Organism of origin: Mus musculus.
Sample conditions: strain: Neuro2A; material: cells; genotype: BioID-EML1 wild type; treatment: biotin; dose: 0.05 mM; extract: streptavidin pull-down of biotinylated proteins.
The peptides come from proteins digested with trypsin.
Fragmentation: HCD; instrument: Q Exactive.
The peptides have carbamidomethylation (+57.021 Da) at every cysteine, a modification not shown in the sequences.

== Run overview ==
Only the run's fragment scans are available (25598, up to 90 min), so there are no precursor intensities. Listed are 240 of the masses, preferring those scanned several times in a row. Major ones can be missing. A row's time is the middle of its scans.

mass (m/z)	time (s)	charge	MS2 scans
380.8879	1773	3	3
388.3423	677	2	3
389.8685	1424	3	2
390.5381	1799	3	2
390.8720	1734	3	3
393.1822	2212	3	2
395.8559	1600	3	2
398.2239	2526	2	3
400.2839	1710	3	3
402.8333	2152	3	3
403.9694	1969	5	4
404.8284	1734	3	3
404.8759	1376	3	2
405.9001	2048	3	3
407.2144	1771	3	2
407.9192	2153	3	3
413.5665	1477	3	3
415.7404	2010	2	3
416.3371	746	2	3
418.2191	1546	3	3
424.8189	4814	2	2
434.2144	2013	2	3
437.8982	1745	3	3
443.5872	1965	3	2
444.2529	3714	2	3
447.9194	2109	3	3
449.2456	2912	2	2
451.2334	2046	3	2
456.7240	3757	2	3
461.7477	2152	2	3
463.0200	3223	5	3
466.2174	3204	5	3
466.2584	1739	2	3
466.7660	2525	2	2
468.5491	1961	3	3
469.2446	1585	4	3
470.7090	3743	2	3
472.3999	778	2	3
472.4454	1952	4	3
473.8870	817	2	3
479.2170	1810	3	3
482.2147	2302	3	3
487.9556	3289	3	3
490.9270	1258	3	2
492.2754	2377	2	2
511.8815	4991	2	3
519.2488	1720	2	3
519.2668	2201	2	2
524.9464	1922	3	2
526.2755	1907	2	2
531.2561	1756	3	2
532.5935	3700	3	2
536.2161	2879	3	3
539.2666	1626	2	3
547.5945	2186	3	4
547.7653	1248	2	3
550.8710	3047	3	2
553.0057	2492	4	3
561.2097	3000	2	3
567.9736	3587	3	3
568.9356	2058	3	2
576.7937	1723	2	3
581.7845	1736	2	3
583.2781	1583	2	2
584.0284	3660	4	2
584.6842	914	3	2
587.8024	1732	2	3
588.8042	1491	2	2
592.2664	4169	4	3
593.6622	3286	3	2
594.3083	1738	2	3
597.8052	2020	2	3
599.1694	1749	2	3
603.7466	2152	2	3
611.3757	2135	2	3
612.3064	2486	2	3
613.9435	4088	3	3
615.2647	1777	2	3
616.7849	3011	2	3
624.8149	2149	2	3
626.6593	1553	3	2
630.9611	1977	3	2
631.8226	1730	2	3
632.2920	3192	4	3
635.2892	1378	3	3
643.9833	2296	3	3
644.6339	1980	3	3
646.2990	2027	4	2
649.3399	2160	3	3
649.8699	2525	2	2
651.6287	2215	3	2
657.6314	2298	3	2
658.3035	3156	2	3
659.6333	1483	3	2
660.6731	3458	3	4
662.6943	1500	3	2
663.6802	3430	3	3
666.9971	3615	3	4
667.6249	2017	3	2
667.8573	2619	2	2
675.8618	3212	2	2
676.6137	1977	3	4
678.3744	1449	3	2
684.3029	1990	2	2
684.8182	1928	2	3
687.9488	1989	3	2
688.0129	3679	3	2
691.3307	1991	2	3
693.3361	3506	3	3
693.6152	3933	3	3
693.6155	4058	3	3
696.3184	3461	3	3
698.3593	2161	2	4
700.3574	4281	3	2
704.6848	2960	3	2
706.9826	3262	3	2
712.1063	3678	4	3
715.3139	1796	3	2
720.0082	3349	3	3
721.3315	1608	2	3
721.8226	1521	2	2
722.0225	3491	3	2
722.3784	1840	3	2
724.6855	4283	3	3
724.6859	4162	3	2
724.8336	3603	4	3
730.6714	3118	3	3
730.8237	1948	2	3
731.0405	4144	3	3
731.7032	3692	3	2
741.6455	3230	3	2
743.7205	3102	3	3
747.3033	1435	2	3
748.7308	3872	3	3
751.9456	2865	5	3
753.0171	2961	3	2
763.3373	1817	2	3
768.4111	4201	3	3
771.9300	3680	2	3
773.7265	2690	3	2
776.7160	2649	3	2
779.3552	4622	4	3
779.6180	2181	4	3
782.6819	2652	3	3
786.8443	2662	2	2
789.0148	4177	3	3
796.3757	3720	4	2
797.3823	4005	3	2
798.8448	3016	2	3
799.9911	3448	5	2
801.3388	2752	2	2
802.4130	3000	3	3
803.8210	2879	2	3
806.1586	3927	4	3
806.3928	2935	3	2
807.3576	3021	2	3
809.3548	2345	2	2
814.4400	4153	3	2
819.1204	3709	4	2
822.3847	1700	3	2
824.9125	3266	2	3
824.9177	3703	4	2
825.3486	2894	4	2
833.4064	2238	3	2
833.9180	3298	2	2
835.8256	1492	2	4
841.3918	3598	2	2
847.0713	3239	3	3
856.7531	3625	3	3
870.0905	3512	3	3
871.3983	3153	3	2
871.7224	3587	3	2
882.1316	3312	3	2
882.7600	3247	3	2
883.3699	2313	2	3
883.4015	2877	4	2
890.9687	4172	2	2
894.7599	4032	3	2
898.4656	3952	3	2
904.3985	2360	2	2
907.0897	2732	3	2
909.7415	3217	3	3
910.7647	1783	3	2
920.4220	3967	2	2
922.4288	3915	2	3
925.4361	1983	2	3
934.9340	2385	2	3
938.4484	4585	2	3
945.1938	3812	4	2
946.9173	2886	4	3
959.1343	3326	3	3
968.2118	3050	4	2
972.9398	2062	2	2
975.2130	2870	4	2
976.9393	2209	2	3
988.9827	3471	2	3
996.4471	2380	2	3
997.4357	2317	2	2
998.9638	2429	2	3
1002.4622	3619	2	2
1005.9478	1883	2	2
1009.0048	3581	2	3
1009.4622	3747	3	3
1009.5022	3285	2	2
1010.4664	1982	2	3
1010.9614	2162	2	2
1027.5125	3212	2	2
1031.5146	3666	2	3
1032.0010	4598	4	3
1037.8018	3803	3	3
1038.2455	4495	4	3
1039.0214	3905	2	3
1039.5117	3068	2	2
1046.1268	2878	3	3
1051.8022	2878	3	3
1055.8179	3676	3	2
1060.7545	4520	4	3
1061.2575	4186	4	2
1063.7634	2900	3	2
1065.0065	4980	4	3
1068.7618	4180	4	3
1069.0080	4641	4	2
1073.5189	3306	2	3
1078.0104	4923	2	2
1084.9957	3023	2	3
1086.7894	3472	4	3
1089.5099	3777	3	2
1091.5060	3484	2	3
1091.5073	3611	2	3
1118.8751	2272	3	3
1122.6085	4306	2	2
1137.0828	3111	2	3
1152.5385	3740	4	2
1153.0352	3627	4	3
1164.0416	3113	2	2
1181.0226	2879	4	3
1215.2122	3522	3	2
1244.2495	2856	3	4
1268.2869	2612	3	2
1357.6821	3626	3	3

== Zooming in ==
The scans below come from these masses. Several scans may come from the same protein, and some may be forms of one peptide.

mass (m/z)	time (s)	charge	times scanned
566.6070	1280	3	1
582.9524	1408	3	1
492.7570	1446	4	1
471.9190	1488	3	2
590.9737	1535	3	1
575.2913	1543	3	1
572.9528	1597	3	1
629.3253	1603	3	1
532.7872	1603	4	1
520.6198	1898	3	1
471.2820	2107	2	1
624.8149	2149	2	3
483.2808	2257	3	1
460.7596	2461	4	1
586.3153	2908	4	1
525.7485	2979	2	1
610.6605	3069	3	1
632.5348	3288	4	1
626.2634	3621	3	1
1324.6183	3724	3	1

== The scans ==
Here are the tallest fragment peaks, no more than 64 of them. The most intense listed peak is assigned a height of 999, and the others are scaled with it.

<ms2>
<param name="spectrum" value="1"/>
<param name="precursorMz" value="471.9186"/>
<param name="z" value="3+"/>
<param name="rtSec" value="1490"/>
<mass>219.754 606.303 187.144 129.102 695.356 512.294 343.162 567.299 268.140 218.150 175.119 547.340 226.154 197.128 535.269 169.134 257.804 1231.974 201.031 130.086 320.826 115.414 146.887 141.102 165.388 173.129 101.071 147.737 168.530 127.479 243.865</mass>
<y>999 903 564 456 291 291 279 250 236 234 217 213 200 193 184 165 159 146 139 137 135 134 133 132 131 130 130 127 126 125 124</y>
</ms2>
Identified fragments:
175.119  y1+
535.269  y4+
268.140  y4++
606.303  y5+
567.299  b5+
695.356  b6+
101.071  a1+
First choice: QRPGQQIATCVR [85%]

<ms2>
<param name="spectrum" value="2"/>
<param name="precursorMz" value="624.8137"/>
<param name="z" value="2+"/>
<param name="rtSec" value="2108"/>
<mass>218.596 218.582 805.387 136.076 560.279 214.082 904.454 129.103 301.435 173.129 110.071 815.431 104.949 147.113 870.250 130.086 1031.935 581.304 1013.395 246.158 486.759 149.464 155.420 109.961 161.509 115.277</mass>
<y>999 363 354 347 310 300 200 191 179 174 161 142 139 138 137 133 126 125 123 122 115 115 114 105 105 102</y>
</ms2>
Identified fragments: none
First choice: none found

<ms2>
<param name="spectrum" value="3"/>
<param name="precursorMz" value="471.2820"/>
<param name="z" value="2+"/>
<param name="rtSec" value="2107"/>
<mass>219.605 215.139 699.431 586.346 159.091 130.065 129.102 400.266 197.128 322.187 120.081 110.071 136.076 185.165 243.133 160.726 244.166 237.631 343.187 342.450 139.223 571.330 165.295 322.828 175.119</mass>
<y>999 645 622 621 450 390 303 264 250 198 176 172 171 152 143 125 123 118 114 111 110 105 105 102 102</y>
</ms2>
Identified fragments:
244.166  y2+
400.266  y3+
586.346  y4+
699.431  y5+
243.133  b2+
129.102  y1-H2O+
215.139  a2+
343.187  internal WR
159.091  imm W
First choice: EILWRPK [80%]

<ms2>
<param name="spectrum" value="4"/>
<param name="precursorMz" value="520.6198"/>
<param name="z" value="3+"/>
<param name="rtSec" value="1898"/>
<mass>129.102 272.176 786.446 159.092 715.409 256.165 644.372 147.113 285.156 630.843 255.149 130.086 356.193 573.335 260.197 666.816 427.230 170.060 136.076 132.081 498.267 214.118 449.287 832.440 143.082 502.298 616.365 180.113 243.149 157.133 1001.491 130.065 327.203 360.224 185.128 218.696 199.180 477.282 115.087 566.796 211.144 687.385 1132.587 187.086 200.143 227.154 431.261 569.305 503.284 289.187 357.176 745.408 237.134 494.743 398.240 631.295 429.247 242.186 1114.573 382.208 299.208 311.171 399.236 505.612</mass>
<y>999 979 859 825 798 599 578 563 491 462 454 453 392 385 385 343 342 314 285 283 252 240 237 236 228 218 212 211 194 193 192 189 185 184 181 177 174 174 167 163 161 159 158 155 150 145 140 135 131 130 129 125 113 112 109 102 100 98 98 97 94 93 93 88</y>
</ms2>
Identified fragments:
147.113  y1+
260.197  y2+
503.284  y4+
616.365  y5+
745.408  y6+
832.440  y7+
1132.587  y10+
566.796  y10++
630.843  y11++
687.385  y12++
243.149  b4++
129.102  y1-H2O+
130.086  y1-NH3+
242.186  y2-H2O+
1114.573  y10-H2O+
356.193  b6-NH3++
272.176  a2+
299.208  internal IKG
357.176  internal ELN
429.247  internal KGDK
159.092  imm W
First choice: WIKGDKSELNEIK [99%]
Probable co-eluting peptide: AAIAAAAAAAAAK, charge 2, m/z 521.31; its peaks: b2+ 143.082, b3+ 256.165, y3+ 289.187, b4+ 327.203, y4+ 360.224, b5+ 398.240, y5+ 431.261, y6+ 502.298, y7+ 573.335, y8+ 644.372, y9+ 715.409, y10+ 786.446

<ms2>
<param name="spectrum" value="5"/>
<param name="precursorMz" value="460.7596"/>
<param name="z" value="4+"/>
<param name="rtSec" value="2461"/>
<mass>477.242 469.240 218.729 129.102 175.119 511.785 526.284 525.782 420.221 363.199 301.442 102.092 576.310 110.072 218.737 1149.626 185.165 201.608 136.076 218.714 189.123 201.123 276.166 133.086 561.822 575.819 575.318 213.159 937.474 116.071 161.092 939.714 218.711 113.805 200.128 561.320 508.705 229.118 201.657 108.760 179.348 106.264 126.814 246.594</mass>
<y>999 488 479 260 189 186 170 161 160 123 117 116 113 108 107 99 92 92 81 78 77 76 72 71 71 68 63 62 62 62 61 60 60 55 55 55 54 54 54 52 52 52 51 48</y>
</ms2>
Identified fragments:
175.119  y1+
276.166  y2+
363.199  y3+
420.221  y4+
477.242  y5+
576.310  y6+
201.608  y4-H2O++
110.072  imm H
First choice: MDKAKIHDIVLVGGSTR [90%]

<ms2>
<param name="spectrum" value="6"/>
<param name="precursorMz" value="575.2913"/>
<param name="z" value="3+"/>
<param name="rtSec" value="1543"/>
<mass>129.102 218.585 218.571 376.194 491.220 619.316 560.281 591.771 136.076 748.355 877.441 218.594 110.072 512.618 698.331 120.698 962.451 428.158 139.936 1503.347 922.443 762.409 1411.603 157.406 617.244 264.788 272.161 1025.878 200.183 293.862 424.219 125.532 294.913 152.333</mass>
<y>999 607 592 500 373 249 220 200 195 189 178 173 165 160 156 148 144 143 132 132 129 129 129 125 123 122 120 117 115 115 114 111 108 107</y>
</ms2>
Identified fragments:
376.194  y3+
491.220  y4+
619.316  y5+
748.355  y6+
424.219  y7++
962.451  y8+
591.771  y10++
698.331  y13++
762.409  b8+
877.441  b9+
272.161  internal SLA
136.076  imm Y
First choice: KSLAAAGYDVEKN[Deamidated]NSR [98%]

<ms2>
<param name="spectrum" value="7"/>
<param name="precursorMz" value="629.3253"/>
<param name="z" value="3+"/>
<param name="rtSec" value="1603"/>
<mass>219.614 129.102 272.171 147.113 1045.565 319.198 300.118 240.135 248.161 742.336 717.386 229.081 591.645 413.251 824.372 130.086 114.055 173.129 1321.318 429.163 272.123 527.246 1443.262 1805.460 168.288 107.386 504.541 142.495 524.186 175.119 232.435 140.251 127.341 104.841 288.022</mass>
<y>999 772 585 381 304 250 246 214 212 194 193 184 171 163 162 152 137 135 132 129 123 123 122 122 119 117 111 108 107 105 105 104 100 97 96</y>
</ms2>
Identified fragments:
147.113  y1+
248.161  y2+
319.198  y3+
717.386  y7+
1045.565  y10+
591.645  y17+++
114.055  b1+
229.081  b2+
300.118  b3+
429.163  b4+
742.336  b7+
129.102  y1-H2O+
130.086  y1-NH3+
824.372  b8-NH3+
272.123  a3+
413.251  internal KNAV
First choice: [Acetyl]-ADAEKNAVAEKNNAVATK [99%]

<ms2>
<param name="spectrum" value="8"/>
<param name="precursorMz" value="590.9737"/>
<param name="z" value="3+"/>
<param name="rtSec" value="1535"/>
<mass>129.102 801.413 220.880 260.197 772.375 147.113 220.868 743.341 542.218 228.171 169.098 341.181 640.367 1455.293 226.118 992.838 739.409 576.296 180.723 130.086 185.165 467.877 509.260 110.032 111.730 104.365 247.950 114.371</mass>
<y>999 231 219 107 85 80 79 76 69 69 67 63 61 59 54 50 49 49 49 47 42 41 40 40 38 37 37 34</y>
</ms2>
Identified fragments:
147.113  y1+
260.197  y2+
576.296  y5+
801.413  y7+
772.375  y13++
228.171  b2+
129.102  y1-H2O+
130.086  y1-NH3+
341.181  internal KPD
542.218  internal PQNSD
743.341  internal PDKCEL
First choice: VKPDKCELPQNSDIK [90%]

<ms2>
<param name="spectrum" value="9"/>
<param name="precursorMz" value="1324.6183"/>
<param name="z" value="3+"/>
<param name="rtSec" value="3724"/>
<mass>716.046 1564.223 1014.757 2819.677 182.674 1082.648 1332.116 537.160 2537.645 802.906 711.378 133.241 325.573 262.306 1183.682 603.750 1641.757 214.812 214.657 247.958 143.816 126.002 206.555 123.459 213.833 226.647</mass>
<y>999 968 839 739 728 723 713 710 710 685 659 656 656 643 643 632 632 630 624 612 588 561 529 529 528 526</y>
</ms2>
Identified fragments: none
First choice: unassigned

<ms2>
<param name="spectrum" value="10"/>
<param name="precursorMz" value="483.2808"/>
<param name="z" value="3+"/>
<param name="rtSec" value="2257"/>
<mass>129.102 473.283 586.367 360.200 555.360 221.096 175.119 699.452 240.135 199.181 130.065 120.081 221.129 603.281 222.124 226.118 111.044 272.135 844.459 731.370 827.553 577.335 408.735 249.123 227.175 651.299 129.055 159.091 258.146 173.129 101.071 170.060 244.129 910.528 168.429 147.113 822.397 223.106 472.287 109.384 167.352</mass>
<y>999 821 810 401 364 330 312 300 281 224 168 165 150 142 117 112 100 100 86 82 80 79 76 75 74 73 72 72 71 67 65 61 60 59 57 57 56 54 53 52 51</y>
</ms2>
Identified fragments:
175.119  y1+
360.200  y3+
473.283  y4+
586.367  y5+
699.452  y6+
827.553  y7+
258.146  b2+
272.135  y2-NH3+
240.135  b2-H2O+
603.281  b5-H2O+
731.370  b6-H2O+
844.459  b7-H2O+
199.181  internal IL-CO
221.129  internal TF-CO
227.175  internal IL
244.129  internal DK
249.123  internal TF
120.081  imm F
First choice: EKTFDKILIANR [99%]

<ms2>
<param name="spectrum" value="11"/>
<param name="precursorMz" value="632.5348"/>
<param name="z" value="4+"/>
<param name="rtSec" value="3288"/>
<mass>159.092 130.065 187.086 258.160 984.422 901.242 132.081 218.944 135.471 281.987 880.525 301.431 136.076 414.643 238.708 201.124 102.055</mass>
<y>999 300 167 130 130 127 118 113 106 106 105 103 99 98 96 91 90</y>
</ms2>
Identified fragments: none
First choice: no confident match

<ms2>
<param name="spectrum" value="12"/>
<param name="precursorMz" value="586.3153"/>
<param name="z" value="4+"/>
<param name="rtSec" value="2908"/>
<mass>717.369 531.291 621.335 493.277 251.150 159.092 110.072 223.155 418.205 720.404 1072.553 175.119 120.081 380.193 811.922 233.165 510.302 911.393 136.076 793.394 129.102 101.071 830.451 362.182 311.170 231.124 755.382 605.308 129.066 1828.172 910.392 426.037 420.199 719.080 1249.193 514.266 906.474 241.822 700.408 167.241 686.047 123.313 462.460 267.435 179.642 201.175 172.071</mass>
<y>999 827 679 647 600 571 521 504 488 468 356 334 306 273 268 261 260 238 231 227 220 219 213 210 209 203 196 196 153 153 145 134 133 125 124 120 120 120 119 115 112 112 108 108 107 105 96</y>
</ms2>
Identified fragments:
175.119  y1+
418.205  y3+
531.291  y4+
717.369  y5+
830.451  y6+
1072.553  y9+
605.308  y10++
755.382  y13++
811.922  y14++
251.150  b2+
380.193  b3+
493.277  b4+
621.335  b5+
311.170  b5++
720.404  b6+
906.474  b16++
514.266  y4-NH3+
362.182  b3-H2O+
223.155  a2+
172.071  internal GN
101.071  imm Q
110.072  imm H
159.092  imm W
First choice: HIEIQVLGDKHGNALWLNER [99%]

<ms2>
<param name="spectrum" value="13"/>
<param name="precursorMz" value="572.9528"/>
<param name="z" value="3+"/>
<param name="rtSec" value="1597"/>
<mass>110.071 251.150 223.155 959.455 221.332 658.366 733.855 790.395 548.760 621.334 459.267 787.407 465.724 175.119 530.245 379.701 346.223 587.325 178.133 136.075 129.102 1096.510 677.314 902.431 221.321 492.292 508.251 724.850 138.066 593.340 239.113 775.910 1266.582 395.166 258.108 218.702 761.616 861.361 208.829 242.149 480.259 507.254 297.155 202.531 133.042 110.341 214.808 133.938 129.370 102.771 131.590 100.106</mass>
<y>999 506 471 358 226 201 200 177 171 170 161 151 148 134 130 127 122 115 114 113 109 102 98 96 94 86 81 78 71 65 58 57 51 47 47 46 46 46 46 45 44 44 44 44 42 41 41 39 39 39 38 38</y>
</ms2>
Identified fragments:
175.119  y1+
459.267  y5+
587.325  y6+
658.366  y7+
787.407  y8+
902.431  y9+
959.455  y10+
1096.510  y11+
548.760  y11++
677.314  y14++
733.855  y15++
790.395  y16++
251.150  b2+
492.292  b5+
621.334  b6+
379.701  b7++
465.724  b9++
530.245  b10++
724.850  y15-H2O++
346.223  b3-H2O+
223.155  a2+
593.340  a6+
242.149  internal LGA
258.108  internal GAE
395.166  internal GAEH
110.071  imm H
First choice: HLLGAEHGDEAQGGGLR [99%]

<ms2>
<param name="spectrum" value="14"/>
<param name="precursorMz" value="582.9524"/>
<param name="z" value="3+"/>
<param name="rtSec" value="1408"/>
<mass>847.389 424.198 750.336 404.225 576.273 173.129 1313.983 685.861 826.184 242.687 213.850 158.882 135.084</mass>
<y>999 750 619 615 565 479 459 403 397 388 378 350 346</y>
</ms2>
Identified fragments:
404.225  y4+
576.273  y6+
750.336  y8+
847.389  y9+
424.198  y9++
First choice: KKGAAWEEPSSGN[Deamidated]GTAR [90%]

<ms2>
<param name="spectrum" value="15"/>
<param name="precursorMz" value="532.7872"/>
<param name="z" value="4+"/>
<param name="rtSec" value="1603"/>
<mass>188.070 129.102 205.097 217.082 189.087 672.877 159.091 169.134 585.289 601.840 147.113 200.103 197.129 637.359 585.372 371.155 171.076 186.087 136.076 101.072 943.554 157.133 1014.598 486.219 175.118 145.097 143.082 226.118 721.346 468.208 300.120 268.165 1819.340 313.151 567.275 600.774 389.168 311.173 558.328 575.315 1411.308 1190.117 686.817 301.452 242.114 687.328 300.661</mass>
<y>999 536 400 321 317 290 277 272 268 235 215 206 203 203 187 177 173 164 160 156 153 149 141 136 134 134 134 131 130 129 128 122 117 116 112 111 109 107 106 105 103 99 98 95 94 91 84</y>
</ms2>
Identified fragments:
147.113  y1+
585.372  y6+
943.554  y9+
1014.598  y10+
558.328  y11++
601.840  y12++
637.359  y13++
672.877  y14++
217.082  b2+
389.168  b4+
486.219  b5+
585.289  b6+
129.102  y1-H2O+
300.120  b3-H2O+
371.155  b4-H2O+
468.208  b5-H2O+
567.275  b6-H2O+
189.087  a2+
268.165  internal APV
311.173  internal PAAA
101.072  imm Q
First choice: SETAPVAQAASTATEKPAAAKK [99%]

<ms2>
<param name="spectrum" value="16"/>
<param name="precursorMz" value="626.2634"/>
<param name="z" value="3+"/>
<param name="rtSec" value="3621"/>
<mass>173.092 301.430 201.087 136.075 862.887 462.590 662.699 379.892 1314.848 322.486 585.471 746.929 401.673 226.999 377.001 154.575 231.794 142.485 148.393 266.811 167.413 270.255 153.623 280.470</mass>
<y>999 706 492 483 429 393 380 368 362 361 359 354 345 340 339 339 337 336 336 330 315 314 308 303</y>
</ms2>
Identified fragments: none
First choice: no peptide assigned

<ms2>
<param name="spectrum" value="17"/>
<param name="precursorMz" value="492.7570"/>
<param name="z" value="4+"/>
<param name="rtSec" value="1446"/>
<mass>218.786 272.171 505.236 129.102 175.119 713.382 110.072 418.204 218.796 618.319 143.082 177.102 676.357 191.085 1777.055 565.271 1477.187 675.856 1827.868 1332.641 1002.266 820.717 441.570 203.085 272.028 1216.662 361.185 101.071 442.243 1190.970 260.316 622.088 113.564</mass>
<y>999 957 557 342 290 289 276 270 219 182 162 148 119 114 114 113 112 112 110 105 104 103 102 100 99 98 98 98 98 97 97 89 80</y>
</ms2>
Identified fragments: none
First choice: unidentified

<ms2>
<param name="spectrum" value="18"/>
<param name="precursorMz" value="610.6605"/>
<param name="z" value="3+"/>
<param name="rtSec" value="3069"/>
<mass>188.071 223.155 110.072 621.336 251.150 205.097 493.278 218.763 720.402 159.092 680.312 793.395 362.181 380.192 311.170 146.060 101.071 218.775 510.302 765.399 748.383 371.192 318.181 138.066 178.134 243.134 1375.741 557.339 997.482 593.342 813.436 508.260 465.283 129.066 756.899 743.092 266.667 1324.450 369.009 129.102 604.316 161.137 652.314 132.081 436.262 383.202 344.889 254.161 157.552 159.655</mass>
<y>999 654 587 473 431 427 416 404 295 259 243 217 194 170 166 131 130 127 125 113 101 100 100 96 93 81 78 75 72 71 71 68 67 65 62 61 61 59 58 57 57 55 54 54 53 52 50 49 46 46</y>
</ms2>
Compared with scan 12, this peptide measures about 512.27 Da lighter. The peaks in common include that scan's b2+, b3+, b4+, b5+, b5++ and b6+. Shifted by that mass: that scan's y5+ to 205.097 (y1+ here), y6+ to 318.181 (y2+ here).
Identified fragments:
205.097  y1+
318.181  y2+
997.482  y9+
251.150  b2+
380.192  b3+
493.278  b4+
621.336  b5+
311.170  b5++
720.402  b6+
756.899  b14++
813.436  b15++
680.312  y6-NH3+
362.181  b3-H2O+
604.316  b5-NH3+
748.383  b14-NH3++
223.155  a2+
465.283  a4+
593.342  a5+
243.134  internal IE
371.192  internal EIQ
101.071  imm Q
110.072  imm H
159.092  imm W
First choice: HIEIQVLGDKHGNALW [99%]

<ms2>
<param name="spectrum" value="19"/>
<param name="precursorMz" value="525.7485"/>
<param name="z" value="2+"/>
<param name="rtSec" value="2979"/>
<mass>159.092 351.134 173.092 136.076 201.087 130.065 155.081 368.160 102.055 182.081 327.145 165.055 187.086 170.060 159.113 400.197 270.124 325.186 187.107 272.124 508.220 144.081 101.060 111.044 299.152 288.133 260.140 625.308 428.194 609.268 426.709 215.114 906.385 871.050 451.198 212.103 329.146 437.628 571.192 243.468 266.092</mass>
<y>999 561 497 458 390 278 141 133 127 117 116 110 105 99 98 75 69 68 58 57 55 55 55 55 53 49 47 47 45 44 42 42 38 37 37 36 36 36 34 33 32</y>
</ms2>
Identified fragments:
508.220  y4+
609.268  y5+
201.087  b2+
329.146  b3+
102.055  a1+
173.092  a2+
First choice: EAQLTSMDR [45%]

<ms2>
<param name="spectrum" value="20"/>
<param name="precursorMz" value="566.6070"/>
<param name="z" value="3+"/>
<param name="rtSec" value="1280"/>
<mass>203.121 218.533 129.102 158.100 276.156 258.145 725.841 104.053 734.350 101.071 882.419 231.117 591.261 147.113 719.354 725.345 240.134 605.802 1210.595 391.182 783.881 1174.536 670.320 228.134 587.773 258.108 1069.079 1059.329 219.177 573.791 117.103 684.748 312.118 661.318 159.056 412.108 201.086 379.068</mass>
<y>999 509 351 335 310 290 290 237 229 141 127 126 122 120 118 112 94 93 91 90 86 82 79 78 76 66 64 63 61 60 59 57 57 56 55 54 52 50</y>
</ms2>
Identified fragments:
147.113  y1+
276.156  y2+
391.182  y3+
591.261  y5+
719.354  y6+
882.419  y7+
1210.595  y10+
605.802  y10++
670.320  y11++
734.350  y12++
783.881  y13++
231.117  b2+
129.102  y1-H2O+
258.145  y2-H2O+
661.318  y11-H2O++
725.345  y12-H2O++
725.841  y12-NH3++
203.121  a2+
201.086  internal EA
228.134  internal VQ
258.108  internal QE
101.071  imm Q
104.053  imm M
First choice: MVQEAEKYKAEDEK [99%]

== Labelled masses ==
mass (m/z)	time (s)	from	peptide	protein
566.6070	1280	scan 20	MVQEAEKYKAEDEK	Hspa8
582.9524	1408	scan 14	KKGAAWEEPSSGN[Deamidated]GTAR	Rcc2
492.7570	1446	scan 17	unknown	-
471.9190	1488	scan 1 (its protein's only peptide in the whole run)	QRPGQQIATCVR	Csde1 (rests on one peptide)
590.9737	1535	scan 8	VKPDKCELPQNSDIK	Ranbp2
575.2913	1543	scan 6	KSLAAAGYDVEKN[Deamidated]NSR	H1-1
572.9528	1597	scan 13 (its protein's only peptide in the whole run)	HLLGAEHGDEAQGGGLR	Wdr18 (rests on one peptide)
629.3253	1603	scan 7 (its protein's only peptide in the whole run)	[Acetyl]-ADAEKNAVAEKNNAVATK	Zwint (rests on one peptide)
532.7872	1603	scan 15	SETAPVAQAASTATEKPAAAKK	H1-1
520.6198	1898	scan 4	WIKGDKSELNEIK	Ppig
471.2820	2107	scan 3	EILWRPK (uncertain)	Asns, if the peptide is right
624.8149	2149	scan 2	unknown	-
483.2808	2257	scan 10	EKTFDKILIANR	Pcca
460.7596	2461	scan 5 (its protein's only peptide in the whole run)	MDKAKIHDIVLVGGSTR	Hspa1l (rests on one peptide)
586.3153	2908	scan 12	HIEIQVLGDKHGNALWLNER	Pcca
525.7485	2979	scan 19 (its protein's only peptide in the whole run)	EAQLTSMDR (only a guess)	Ccdc146, if the peptide is right (rests on one peptide)
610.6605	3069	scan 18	HIEIQVLGDKHGNALW	Pcca
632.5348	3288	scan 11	unknown	-
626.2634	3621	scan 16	unknown	-
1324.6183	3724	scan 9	unknown	-

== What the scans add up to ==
- Scans 6 and 15: 2 peptides of Histone H1.1 (H1-1, P43275). These scans cover residues 2-23 and 66-81 of its 213 residues.
- Scans 10, 12 and 18: 3 peptides of Propionyl-CoA carboxylase alpha chain, mitochondrial (Pcca, Q91ZA3). These scans cover residues 56-67 and 265-284 of its 724 residues.